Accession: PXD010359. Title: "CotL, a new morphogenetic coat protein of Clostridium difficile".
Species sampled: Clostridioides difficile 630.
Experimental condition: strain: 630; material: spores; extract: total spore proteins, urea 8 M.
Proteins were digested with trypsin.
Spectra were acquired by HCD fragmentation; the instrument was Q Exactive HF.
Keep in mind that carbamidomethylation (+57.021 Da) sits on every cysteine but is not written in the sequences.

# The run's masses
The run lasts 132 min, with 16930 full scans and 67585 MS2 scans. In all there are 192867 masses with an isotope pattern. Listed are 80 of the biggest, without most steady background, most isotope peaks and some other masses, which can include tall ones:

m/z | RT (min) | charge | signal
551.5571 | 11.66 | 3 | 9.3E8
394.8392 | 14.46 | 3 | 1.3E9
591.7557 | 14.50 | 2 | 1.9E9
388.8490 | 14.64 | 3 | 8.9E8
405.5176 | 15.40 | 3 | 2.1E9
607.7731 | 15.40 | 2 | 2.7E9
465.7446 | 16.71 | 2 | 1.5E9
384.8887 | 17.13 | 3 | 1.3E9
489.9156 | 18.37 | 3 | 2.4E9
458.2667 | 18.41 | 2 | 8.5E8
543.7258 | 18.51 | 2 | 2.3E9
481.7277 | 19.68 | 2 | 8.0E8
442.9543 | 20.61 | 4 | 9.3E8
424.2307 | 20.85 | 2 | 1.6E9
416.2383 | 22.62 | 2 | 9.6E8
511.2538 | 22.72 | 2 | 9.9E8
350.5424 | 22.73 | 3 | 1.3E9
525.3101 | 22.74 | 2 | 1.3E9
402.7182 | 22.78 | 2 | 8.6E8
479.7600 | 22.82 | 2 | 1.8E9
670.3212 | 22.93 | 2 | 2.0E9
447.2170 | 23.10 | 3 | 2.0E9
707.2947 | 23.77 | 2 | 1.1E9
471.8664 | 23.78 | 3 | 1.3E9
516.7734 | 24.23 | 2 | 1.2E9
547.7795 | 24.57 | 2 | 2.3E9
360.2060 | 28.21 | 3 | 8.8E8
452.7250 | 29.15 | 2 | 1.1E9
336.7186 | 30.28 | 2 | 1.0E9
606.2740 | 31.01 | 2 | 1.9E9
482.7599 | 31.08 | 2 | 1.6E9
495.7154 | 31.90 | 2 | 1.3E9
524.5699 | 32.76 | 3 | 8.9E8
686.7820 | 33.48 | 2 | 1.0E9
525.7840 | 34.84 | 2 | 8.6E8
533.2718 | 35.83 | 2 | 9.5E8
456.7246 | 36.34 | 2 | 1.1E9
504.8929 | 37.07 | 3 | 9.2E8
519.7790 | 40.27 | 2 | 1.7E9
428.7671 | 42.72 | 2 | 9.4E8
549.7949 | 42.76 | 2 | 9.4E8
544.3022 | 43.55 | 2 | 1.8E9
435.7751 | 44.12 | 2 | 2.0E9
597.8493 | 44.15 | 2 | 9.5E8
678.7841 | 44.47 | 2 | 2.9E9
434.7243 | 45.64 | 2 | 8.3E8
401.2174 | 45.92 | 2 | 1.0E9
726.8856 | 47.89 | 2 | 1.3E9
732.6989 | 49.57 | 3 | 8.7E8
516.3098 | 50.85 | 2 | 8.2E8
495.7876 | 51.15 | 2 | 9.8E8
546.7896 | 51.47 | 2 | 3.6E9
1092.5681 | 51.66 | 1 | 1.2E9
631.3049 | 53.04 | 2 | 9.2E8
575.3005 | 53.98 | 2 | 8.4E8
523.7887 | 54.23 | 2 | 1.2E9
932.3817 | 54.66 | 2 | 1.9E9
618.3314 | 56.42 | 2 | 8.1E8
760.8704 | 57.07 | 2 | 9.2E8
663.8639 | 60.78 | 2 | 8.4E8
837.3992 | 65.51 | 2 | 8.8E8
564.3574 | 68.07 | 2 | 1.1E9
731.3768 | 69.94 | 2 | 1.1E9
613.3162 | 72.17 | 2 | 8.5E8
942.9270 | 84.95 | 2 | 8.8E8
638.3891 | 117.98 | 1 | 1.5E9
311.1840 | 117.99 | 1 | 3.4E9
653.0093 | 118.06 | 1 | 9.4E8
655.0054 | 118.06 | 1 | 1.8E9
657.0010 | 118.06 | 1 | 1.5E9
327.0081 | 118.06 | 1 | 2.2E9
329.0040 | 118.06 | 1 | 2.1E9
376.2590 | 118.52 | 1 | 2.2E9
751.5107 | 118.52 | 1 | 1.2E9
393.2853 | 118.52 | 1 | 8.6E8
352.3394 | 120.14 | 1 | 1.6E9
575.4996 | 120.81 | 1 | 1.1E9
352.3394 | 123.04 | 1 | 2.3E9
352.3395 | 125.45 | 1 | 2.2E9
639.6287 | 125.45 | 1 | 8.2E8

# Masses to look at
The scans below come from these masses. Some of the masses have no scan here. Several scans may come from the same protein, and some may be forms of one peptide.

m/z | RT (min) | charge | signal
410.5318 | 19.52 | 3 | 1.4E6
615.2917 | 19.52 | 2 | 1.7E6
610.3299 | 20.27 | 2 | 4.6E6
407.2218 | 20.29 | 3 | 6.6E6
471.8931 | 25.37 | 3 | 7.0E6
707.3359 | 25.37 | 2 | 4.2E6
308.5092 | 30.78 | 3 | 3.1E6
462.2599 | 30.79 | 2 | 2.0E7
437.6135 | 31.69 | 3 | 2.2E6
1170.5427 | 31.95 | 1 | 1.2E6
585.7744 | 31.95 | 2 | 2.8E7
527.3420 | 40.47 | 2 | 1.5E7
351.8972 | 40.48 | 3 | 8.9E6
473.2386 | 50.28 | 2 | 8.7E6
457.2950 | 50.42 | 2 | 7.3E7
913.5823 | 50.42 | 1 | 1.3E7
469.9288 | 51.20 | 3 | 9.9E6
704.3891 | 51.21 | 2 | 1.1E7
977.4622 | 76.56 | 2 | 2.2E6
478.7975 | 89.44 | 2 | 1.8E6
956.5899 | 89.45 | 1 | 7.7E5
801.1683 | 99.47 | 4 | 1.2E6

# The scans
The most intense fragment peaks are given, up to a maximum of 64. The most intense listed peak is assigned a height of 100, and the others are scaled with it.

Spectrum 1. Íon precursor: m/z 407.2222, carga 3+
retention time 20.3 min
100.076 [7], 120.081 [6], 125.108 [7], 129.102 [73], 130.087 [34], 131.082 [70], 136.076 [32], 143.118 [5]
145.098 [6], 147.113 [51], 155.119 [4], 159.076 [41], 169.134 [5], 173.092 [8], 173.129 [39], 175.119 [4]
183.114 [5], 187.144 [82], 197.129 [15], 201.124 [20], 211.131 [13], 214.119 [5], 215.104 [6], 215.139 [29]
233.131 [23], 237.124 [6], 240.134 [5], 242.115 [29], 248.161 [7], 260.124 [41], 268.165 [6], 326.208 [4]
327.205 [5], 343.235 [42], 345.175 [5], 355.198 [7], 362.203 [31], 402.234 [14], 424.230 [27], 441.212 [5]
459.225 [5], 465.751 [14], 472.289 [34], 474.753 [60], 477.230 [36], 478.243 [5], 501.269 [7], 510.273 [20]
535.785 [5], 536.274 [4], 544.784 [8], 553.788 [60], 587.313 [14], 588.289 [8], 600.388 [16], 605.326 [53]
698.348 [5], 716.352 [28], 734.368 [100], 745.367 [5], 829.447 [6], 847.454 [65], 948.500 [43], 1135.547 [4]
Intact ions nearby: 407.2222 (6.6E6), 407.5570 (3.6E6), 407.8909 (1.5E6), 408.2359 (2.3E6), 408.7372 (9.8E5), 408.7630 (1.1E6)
Peptide call: LSATLEKDNTK - 0.99
Matched peaks:
129.102,y1-18
130.087,y1-17
131.082,SA-28 internal
147.113,y1
159.076,SA internal
173.092,y3-17^2
173.129,a2
183.114,b2-18
187.144,TL-28 internal
197.129,TL-18 internal
201.124,b2
215.139,TL internal
242.115,SAT-18 internal
248.161,y2
260.124,SAT internal
345.175,y3-17
355.198,b4-18
362.203,y3
424.230,y7^2
459.225,y4-18
465.751,y8-18^2
474.753,y8^2
477.230,y4
478.243,b9-17^2
501.269,y9-18^2
510.273,y9^2
544.784,y10-18^2
553.788,y10^2
587.313,y5-18
605.326,y5
716.352,y6-18
734.368,y6
829.447,y7-18
847.454,y7
948.500,y8

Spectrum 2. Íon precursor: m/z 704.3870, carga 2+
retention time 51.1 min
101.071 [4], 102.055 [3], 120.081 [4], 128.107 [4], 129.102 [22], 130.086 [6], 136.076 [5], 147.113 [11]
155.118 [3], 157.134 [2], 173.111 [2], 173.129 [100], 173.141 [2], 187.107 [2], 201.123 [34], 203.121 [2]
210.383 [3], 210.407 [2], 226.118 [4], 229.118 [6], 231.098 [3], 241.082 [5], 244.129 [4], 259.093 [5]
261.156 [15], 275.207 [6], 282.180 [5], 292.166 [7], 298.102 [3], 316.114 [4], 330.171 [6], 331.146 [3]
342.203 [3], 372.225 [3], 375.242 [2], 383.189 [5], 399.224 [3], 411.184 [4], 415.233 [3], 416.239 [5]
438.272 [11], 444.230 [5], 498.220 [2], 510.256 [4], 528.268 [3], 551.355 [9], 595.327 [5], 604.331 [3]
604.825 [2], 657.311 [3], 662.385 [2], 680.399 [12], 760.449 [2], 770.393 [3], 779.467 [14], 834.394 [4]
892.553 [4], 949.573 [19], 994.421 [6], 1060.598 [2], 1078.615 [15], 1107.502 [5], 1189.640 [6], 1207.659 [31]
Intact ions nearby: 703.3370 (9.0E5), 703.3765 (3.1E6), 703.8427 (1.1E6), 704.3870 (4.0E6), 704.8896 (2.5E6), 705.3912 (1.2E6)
Peptide call: TVEEGLVEIYKK - 0.99
Matched peaks:
102.055,immonium E
129.102,y1-18
130.086,y1-17
136.076,immonium Y
147.113,y1
173.129,a2
201.123,b2
229.118,VE internal
231.098,EE-28 internal
241.082,EE-18 internal
259.093,EE internal
275.207,y2
292.166,YK internal
298.102,EEG-18 internal
316.114,EEG internal
342.203,LVE internal
399.224,EGLV internal
438.272,y3
498.220,b5-18
551.355,y4
595.327,y10-18^2
604.331,y10^2
662.385,y5-18
680.399,y5
779.467,y6
892.553,y7
949.573,y8
1060.598,y9-18
1078.615,y9
1189.640,y10-18
1207.659,y10

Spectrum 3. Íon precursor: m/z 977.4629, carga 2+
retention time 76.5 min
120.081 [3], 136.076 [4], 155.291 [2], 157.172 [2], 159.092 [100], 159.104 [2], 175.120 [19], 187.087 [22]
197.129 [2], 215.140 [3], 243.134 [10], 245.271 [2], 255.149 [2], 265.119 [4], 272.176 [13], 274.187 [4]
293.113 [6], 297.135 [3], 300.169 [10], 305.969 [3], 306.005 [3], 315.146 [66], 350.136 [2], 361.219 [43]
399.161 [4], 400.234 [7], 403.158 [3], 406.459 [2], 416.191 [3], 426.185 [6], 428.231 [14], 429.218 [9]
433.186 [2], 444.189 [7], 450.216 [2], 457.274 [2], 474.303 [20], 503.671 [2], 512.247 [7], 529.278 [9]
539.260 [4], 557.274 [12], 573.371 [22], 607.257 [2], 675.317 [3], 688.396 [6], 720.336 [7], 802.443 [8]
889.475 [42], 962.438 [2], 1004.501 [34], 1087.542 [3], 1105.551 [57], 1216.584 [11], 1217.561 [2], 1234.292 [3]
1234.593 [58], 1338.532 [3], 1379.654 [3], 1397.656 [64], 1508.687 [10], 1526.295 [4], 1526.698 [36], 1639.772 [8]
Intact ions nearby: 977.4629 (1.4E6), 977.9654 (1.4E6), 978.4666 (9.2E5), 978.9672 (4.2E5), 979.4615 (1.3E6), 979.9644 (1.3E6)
Peptide call: GAWLEYETDSNDVISVR - 0.99
Matched peaks:
136.076,immonium Y
159.092,immonium W
175.120,y1
215.140,LE-28 internal
243.134,LE internal
265.119,EY-28 internal
272.176,WL-28 internal
274.187,y2
293.113,EY internal
297.135,b3-18
300.169,WL internal
315.146,b3
361.219,y3
400.234,a4
428.231,b4
457.274,y4-17
474.303,y4
529.278,a5
539.260,b5-18
557.274,b5
573.371,y5
688.396,y6
720.336,b6
802.443,y7
889.475,y8
1004.501,y9
1087.542,y10-18
1105.551,y10
1216.584,y11-18
1217.561,y11-17
1234.593,y11
1379.654,y12-18
1397.656,y12
1508.687,y13-18
1526.698,y13
1639.772,y14

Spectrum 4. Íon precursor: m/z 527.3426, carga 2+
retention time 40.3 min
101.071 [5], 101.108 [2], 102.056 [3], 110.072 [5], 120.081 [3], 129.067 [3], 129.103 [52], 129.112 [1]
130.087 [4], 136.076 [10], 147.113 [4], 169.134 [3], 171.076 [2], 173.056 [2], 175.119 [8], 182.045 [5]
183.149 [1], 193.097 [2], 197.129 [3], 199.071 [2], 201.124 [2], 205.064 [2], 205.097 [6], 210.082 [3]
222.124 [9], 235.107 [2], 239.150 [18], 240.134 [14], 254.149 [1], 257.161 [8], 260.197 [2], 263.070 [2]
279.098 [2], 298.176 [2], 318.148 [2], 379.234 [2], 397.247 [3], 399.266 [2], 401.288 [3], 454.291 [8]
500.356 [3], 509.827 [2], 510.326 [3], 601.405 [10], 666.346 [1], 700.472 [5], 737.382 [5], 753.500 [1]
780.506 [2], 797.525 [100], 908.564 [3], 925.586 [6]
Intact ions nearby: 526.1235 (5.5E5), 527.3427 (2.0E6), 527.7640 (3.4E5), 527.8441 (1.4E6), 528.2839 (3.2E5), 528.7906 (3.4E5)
Peptide call: KQPVTVLLR - 0.99
Matched peaks:
101.071,immonium Q
101.108,a1
169.134,PV-28 internal
175.119,y1
197.129,PV internal
201.124,VT internal
239.150,b2-18
240.134,b2-17
257.161,b2
298.176,PVT internal
397.247,PVTV internal
399.266,y7^2
401.288,y3
454.291,y8-18^2
500.356,y4
510.326,PVTVL internal
601.405,y5
700.472,y6
780.506,y7-17
797.525,y7
908.564,y8-17
925.586,y8

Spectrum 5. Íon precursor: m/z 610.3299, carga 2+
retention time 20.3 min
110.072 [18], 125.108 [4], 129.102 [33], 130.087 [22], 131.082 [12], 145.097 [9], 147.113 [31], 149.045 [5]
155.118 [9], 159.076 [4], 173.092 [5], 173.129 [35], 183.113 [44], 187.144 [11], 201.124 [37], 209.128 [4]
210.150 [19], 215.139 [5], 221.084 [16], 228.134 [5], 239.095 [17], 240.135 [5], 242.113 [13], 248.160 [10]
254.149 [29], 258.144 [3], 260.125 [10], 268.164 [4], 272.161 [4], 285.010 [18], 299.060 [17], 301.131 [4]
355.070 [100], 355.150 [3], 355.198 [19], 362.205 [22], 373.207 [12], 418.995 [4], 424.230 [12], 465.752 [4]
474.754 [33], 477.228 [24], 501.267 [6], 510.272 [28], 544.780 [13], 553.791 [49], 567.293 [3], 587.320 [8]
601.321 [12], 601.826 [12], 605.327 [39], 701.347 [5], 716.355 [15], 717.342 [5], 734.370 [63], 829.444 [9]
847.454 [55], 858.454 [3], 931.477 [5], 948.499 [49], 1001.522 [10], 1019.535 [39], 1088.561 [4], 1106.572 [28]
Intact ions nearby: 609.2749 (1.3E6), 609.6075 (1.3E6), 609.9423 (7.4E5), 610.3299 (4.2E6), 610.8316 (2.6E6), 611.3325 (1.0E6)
Same neutral mass as scan 1, in a different charge state and at about the same time. Recurring here: scan 1's y5, y6, y7, y7^2, y8, y8^2, y9^2 and y10^2.
Peptide call: LSATLEKDNTK - 0.99
Matched peaks:
129.102,y1-18
130.087,y1-17
131.082,SA-28 internal
145.097,AT-28 internal
147.113,y1
159.076,SA internal
173.092,AT internal
173.129,a2
183.113,b2-18
187.144,TL-28 internal
201.124,b2
215.139,TL internal
240.135,EK-18 internal
242.113,SAT-18 internal
248.160,y2
254.149,b3-18
258.144,EK internal
260.125,SAT internal
272.161,b3
355.198,b4-18
362.205,y3
373.207,b4
424.230,y7^2
465.752,y8-18^2
474.754,y8^2
477.228,y4
501.267,y9-18^2
510.272,y9^2
544.780,y10-18^2
553.791,y10^2
587.320,y5-18
601.321,parent-18^2
601.826,parent-18^2 iso1
605.327,y5
716.355,y6-18
717.342,y6-17
734.370,y6
829.444,y7-18
847.454,y7
858.454,b8
931.477,y8-17
948.499,y8
1001.522,y9-18
1019.535,y9
1088.561,y10-18
1106.572,y10

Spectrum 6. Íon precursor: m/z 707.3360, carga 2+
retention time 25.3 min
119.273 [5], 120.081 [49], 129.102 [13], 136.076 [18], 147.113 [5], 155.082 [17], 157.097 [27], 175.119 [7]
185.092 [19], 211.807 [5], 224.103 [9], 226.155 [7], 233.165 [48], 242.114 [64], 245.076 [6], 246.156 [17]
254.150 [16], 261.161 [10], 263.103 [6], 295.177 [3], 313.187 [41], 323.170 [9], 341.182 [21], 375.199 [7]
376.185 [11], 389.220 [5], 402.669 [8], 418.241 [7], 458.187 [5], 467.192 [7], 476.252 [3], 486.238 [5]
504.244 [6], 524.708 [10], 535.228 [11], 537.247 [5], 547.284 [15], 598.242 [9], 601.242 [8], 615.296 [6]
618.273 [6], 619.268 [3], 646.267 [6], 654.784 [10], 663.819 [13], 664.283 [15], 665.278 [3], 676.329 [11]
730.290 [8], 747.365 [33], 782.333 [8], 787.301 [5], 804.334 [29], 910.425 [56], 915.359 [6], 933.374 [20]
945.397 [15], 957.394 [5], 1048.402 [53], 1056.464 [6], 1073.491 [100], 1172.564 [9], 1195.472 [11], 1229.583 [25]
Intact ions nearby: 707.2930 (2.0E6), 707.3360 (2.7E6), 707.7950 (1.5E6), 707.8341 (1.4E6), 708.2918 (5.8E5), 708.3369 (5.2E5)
Peptide call: SPGVYYAEERDK - 0.99
Matched peaks:
129.102,y1-18
136.076,immonium Y
147.113,y1
155.082,PG internal
157.097,a2
185.092,b2
224.103,b3-18
242.114,b3
254.150,PGV internal
313.187,a4
323.170,b4-18
341.182,b4
418.241,y3
476.252,a5
486.238,b5-18
504.244,b5
537.247,y8^2
547.284,y4
615.296,y10^2
663.819,y11^2
676.329,y5
747.365,y6
910.425,y7
1056.464,y8-17
1073.491,y8
1172.564,y9
1229.583,y10

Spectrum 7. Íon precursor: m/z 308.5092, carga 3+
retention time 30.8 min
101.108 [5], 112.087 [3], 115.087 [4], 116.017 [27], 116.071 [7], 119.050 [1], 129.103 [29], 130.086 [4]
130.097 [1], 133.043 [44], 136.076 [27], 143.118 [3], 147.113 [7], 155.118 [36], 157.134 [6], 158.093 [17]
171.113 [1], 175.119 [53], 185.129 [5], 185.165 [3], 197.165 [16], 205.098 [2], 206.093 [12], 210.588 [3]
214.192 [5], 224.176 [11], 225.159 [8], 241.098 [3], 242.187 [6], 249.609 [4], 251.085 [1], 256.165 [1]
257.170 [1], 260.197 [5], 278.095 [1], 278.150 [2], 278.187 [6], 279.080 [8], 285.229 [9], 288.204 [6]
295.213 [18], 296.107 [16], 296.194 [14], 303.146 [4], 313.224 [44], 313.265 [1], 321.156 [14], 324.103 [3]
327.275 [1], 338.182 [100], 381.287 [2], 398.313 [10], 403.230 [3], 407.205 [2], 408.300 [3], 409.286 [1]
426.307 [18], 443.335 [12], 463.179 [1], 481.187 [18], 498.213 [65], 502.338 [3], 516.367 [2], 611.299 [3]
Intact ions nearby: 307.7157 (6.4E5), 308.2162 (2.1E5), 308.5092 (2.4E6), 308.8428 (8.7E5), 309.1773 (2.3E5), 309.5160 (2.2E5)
Peptide call: KLALCYR - 0.99
Matched peaks:
101.108,a1
112.087,immonium R-17
133.043,immonium C(cam)
136.076,immonium Y
157.134,LA-28 internal
158.093,y1-17
175.119,y1
185.129,LA internal
214.192,a2
224.176,b2-18
225.159,b2-17
241.098,y3-17^2
242.187,b2
249.609,y3^2
285.229,a3
295.213,b3-18
296.107,CY-28 internal
296.194,b3-17
313.224,b3
321.156,y2-17
324.103,CY internal
338.182,y2
398.313,a4
408.300,b4-18
426.307,b4
481.187,y3-17
498.213,y3
611.299,y4

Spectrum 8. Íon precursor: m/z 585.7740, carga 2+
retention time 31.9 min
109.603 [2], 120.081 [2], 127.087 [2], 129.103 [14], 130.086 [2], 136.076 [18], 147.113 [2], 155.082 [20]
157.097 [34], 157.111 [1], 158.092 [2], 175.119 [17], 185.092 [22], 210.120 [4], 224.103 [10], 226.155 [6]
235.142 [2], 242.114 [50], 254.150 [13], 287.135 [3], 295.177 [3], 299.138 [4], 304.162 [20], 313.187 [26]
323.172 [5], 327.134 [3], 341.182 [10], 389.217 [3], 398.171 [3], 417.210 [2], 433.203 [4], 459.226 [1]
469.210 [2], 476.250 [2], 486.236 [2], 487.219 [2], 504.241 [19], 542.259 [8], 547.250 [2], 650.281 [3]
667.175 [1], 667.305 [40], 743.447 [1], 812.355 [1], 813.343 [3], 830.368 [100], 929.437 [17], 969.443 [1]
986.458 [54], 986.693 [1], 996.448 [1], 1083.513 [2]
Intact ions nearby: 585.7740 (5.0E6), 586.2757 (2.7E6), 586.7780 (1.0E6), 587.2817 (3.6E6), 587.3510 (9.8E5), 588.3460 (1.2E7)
Relative to scan 6, this peptide measures about 243.12 Da lighter. Shared peaks include scan 6's b2, b3, b4 and b5. Shifted by that mass: scan 6's y3 to 175.119 (y1 here), y4 to 304.162 (y2 here), y5 to 433.203 (y3 here), y8 to 830.368 (y6 here), y9 to 929.437 (y7 here).
Peptide call: SPGVYYAEER - 0.99
Matched peaks:
127.087,PG-28 internal
136.076,immonium Y
155.082,PG internal
157.097,a2
158.092,y1-17
175.119,y1
185.092,b2
224.103,b3-18
242.114,b3
254.150,PGV internal
287.135,y2-17
299.138,YY-28 internal
304.162,y2
313.187,a4
323.172,b4-18
327.134,YY internal
341.182,b4
398.171,YYA internal
417.210,PGVY internal
433.203,y3
476.250,a5
486.236,b5-18
487.219,y4-17
504.241,b5
542.259,y9^2
650.281,y5-17
667.305,b6
812.355,y6-18
813.343,y6-17
830.368,y6
929.437,y7
986.458,y8
1083.513,y9

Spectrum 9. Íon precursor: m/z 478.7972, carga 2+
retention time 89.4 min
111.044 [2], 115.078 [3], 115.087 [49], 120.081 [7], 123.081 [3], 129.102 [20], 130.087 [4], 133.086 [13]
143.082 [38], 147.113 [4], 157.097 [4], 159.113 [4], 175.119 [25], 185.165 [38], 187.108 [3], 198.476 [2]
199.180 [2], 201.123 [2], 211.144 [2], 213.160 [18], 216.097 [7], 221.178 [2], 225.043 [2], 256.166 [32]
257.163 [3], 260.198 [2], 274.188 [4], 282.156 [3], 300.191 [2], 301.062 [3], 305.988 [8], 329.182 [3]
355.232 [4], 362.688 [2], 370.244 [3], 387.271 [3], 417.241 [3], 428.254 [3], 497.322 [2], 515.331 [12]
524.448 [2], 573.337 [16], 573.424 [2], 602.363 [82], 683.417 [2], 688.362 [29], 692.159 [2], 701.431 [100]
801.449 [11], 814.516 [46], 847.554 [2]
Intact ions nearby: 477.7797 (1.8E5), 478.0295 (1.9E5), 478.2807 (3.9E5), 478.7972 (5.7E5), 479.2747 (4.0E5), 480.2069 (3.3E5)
Peptide call: [+43.0058]-VIVSQLVR - 0.90
Matched peaks:
115.087,a1
143.082,b1
159.113,VS-28 internal
175.119,y1
185.165,IV-28 internal
187.108,VS internal
213.160,IV internal
216.097,SQ internal
256.166,b2
257.163,y2-17
274.188,y2
300.191,IVS internal
329.182,SQL internal
355.232,b3
370.244,y3-17
387.271,y3
428.254,IVSQ internal
497.322,y4-18
515.331,y4
602.363,y5
701.431,y6
814.516,y7

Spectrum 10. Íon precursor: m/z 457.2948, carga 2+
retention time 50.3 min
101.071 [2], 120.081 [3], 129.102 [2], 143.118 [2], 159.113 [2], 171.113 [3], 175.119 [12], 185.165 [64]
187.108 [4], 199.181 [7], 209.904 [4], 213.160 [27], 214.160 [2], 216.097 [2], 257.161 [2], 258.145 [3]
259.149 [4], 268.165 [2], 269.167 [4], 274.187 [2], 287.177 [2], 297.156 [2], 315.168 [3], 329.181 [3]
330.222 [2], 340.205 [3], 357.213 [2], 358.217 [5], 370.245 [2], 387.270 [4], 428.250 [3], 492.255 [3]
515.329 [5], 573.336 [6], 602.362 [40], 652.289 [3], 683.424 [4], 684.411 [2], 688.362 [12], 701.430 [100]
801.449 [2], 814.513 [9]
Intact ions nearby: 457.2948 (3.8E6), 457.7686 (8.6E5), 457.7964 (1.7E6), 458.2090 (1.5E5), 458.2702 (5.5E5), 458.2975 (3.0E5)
Relative to scan 9, the neutral mass is about 43.00 Da lighter. The peaks in common include scan 9's y1, y2, y3, y4, y5, y6 and y7. Moved by the same mass: scan 9's b2 to 213.160.
Peptide call: VIVSQLVR - 0.99
Matched peaks:
101.071,immonium Q
159.113,VS-28 internal
175.119,y1
185.165,a2
187.108,VS internal
213.160,b2
216.097,SQ internal
257.161,y2-17
274.187,y2
297.156,VSQ-18 internal
315.168,VSQ internal
329.181,SQL internal
370.245,y3-17
387.270,y3
428.250,IVSQ internal
515.329,y4
602.362,y5
683.424,y6-18
701.430,y6
814.513,y7

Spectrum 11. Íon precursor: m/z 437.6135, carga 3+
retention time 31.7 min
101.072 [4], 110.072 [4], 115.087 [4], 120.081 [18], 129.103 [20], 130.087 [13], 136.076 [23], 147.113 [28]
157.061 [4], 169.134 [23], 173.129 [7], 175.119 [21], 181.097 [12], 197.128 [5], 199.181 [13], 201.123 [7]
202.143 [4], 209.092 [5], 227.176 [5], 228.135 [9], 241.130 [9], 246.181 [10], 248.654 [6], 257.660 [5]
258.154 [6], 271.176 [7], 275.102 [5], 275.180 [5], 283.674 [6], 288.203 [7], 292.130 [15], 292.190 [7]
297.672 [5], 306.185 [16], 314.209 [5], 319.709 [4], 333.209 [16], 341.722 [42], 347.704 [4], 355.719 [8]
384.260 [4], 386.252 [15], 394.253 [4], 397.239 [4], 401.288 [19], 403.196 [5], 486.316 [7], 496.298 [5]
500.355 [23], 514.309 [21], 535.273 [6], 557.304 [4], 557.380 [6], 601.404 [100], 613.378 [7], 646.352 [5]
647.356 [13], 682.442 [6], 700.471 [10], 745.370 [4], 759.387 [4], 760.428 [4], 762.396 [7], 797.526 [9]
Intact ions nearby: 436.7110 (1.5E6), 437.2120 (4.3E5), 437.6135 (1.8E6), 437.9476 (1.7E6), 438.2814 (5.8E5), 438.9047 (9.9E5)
Relative to scan 4, the neutral mass is about 257.15 Da heavier. Shared peaks include that scan's y1, y3, y4, y5, y6 and y7. Moved by the same mass: that scan's b2 to 514.309 (b4 here).
Peptide call: TRKQPVTVLLR - 0.99
Matched peaks:
101.072,immonium Q
169.134,PV-28 internal
173.129,VT-28 internal
175.119,y1
197.128,PV internal
199.181,LL-28 internal
201.123,VT internal
227.176,LL internal
241.130,b2-17
248.654,b4-18^2
257.660,b4^2
258.154,b2
271.176,y2-17
288.203,y2
297.672,b5-17^2
306.185,b5^2
314.209,TVL internal
355.719,b6^2
384.260,y3-17
386.252,b3
397.239,b7-18^2
401.288,y3
486.316,a4
496.298,b4-18
500.355,y4
514.309,b4
601.404,y5
700.471,y6
797.526,y7

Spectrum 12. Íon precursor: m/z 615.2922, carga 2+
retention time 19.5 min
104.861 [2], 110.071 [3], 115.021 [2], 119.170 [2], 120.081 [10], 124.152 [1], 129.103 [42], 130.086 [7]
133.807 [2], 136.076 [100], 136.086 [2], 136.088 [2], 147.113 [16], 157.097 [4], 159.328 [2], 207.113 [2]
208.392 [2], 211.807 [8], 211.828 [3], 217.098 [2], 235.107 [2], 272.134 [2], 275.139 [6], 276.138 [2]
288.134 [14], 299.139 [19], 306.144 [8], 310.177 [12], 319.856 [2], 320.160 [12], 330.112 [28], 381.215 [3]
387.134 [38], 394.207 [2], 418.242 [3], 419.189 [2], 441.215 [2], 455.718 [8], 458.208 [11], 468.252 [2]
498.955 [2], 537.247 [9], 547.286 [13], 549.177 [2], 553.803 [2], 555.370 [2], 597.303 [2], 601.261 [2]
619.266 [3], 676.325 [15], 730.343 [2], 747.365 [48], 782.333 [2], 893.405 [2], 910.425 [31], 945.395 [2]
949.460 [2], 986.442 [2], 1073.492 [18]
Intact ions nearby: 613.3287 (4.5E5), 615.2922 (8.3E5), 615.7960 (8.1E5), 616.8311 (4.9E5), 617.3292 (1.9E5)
Compared with scan 6, this peptide measures about 184.09 Da lighter. The peaks in common include scan 6's y1, y3, y4, y5, y6, y7, y8 and y8^2. Moved by the same mass: that scan's b4 to 157.097 (b2 here), b5 to 320.160 (b3 here).
Peptide call: GVYYAEERDK - 0.99
Matched peaks:
129.103,a2
130.086,y1-17
136.076,immonium Y
147.113,y1
157.097,b2
207.113,YA-28 internal
235.107,YA internal
272.134,RD internal
320.160,b3
418.242,y3
455.718,y7^2
537.247,y8^2
547.286,y4
676.325,y5
730.343,y6-17
747.365,y6
893.405,y7-17
910.425,y7
1073.492,y8

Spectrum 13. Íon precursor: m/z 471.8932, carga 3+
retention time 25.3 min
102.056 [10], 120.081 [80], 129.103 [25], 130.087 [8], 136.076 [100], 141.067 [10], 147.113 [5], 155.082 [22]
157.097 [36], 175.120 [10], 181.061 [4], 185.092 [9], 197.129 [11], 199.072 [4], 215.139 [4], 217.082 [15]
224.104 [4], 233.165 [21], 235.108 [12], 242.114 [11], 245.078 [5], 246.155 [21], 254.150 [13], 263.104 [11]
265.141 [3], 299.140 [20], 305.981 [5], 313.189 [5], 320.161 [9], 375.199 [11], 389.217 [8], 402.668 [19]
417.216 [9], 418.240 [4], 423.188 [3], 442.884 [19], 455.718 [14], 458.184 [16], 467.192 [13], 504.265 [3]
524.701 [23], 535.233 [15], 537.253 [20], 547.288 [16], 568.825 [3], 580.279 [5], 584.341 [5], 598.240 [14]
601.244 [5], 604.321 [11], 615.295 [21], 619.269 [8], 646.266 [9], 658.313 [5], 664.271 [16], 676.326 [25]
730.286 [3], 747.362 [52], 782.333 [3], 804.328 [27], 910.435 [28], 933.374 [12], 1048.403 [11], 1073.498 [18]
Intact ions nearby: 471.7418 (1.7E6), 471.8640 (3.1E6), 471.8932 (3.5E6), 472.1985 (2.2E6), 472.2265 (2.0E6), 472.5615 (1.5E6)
Same neutral mass as scan 6, in a different charge state and at about the same time. Shared peaks include scan 6's y3, y4, y5, y6, y7, y8, y8^2 and y10^2.
Peptide call: SPGVYYAEERDK - 0.99
Matched peaks:
102.056,immonium E
129.103,y1-18
130.087,y1-17
136.076,immonium Y
147.113,y1
157.097,a2
185.092,b2
224.104,b3-18
242.114,b3
254.150,PGV internal
265.141,y4-18^2
320.161,GVY internal
417.216,PGVY internal
418.240,y3
442.884,y11^3
455.718,y7^2
537.253,y8^2
547.288,y4
580.279,PGVYY internal
615.295,y10^2
658.313,y5-18
676.326,y5
747.362,y6
910.435,y7
1073.498,y8

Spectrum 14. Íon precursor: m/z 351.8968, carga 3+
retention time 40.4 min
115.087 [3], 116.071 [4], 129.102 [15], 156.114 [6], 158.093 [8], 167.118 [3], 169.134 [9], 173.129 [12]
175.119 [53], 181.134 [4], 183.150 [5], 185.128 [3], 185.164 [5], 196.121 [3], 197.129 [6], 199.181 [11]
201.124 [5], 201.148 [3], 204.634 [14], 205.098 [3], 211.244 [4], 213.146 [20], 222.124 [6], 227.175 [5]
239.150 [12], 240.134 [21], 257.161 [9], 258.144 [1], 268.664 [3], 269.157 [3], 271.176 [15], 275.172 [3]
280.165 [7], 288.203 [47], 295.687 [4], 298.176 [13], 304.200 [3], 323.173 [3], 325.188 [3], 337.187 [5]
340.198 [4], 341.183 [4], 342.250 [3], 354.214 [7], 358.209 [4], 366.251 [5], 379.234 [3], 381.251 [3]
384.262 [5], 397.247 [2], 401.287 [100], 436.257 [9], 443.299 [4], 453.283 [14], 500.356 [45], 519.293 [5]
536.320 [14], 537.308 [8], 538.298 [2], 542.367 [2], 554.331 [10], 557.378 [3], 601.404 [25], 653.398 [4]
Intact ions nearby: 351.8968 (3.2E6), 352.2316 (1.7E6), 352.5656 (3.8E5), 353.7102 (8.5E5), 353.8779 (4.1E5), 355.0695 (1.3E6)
Same neutral mass as scan 4, in a different charge state and at about the same time. Recurring here: scan 4's b2, y1, y3, y4 and y5.
Peptide call: KQPVTVLLR - 0.99
Matched peaks:
158.093,y1-17
169.134,PV-28 internal
173.129,VT-28 internal
175.119,y1
197.129,PV internal
199.181,LL-28 internal
201.124,VT internal
201.148,y3^2
227.175,LL internal
239.150,b2-18
240.134,b2-17
257.161,b2
268.664,b5-18^2
269.157,b5-17^2
271.176,y2-17
280.165,PVT-18 internal
288.203,y2
298.176,PVT internal
325.188,QPV internal
337.187,b3-17
354.214,b3
384.262,y3-17
397.247,PVTV internal
401.287,y3
436.257,b4-17
453.283,b4
500.356,y4
536.320,b5-18
537.308,b5-17
554.331,b5
601.404,y5
653.398,b6

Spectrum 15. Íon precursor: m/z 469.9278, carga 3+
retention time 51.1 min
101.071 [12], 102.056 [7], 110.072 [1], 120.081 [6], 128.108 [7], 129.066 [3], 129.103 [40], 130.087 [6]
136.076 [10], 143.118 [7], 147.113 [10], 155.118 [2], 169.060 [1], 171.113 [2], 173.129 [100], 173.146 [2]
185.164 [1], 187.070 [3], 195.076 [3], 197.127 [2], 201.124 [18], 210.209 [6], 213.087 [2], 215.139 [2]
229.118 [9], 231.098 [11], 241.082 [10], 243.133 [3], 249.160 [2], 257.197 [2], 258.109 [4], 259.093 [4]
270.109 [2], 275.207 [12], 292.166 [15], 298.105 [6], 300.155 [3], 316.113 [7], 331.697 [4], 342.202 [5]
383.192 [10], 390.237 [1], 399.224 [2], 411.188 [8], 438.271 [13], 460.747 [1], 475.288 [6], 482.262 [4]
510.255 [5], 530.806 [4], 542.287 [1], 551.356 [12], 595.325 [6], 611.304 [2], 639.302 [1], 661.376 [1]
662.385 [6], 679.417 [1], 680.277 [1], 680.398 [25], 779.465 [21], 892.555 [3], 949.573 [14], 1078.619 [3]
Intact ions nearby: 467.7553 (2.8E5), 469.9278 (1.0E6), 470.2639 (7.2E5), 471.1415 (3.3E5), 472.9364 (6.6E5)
Same neutral mass as scan 2, in a different charge state and at about the same time. Shared peaks include that scan's y2, y3, y4, y5, y6, y7, y8 and y9.
Peptide call: TVEEGLVEIYKK - 0.99
Matched peaks:
102.056,immonium E
129.103,y1-18
130.087,y1-17
136.076,immonium Y
143.118,GL-28 internal
147.113,y1
169.060,EG-18 internal
171.113,GL internal
173.129,a2
187.070,EG internal
201.124,b2
215.139,EI-28 internal
229.118,VE internal
231.098,EE-28 internal
241.082,EE-18 internal
243.133,EI internal
257.197,y2-18
259.093,EE internal
275.207,y2
292.166,YK internal
298.105,EEG-18 internal
300.155,EGL internal
316.113,EEG internal
331.697,y5-18^2
342.202,LVE internal
390.237,y6^2
399.224,EGLV internal
438.271,y3
475.288,y8^2
530.806,y9-18^2
551.356,y4
595.325,y10-18^2
611.304,b6-18
662.385,y5-18
680.398,y5
779.465,y6
892.555,y7
949.573,y8
1078.619,y9

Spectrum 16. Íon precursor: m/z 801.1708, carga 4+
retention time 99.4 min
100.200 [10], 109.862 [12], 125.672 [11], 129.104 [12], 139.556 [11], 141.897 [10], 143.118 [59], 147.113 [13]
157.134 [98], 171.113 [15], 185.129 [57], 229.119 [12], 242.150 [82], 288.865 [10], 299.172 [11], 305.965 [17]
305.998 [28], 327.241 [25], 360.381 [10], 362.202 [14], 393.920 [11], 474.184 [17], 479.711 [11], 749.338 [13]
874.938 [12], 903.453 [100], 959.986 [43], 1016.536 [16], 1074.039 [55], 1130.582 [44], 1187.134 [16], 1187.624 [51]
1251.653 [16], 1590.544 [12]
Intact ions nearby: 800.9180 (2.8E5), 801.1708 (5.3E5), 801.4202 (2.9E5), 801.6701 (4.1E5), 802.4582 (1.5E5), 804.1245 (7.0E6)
Peptide call: ALGIGTDAEIIDLLGEDERLSATLEKDNTK as its M+1 isotope - 0.90
Matched peaks:
129.104,y1-18
143.118,LG-28 internal
147.113,y1
157.134,a2
171.113,LG internal
185.129,b2
229.119,ID internal
242.150,b3
362.202,y3
874.938,y15^2
903.453,y16^2
959.986,y17^2
1016.536,y18^2
1074.039,y19^2
1130.582,y20^2
1187.134,y21^2
1251.653,y22^2

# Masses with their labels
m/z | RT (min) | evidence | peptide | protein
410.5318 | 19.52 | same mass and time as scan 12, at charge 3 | GVYYAEERDK | rpoB
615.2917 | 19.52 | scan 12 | GVYYAEERDK | rpoB
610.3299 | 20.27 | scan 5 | LSATLEKDNTK | rpoB
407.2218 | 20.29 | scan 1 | LSATLEKDNTK | rpoB
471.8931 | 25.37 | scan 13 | SPGVYYAEERDK | rpoB
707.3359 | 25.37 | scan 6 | SPGVYYAEERDK | rpoB
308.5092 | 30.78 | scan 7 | KLALCYR | rpoB
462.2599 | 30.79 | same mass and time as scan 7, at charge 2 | KLALCYR | rpoB
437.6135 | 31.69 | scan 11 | TRKQPVTVLLR | rpoB
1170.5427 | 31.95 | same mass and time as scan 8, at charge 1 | SPGVYYAEER | rpoB
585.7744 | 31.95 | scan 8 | SPGVYYAEER | rpoB
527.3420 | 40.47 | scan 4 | KQPVTVLLR | rpoB
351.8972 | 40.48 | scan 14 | KQPVTVLLR | rpoB
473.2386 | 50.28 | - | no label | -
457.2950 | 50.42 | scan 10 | VIVSQLVR | rpoB
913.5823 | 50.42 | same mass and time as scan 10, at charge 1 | VIVSQLVR | rpoB
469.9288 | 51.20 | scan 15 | TVEEGLVEIYKK | rpoB
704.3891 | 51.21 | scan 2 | TVEEGLVEIYKK | rpoB
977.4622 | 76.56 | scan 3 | GAWLEYETDSNDVISVR | rpoB
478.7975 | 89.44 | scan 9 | [+43.0058]-VIVSQLVR | rpoB
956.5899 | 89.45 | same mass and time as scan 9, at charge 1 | [+43.0058]-VIVSQLVR | rpoB
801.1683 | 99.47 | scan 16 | ALGIGTDAEIIDLLGEDERLSATLEKDNTK as its M+1 isotope | rpoB

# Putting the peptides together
- Scans 1, 2, 3, 4, 5, 6, 7, 8, 9, 10, 11, 12, 13, 14, 15 and 16: 11 peptides of DNA-directed RNA polymerase subunit beta (rpoB, Q18CF1). These scans cover residues 132-151, 166-182, 186-238 and 277-283 of its 1238 residues.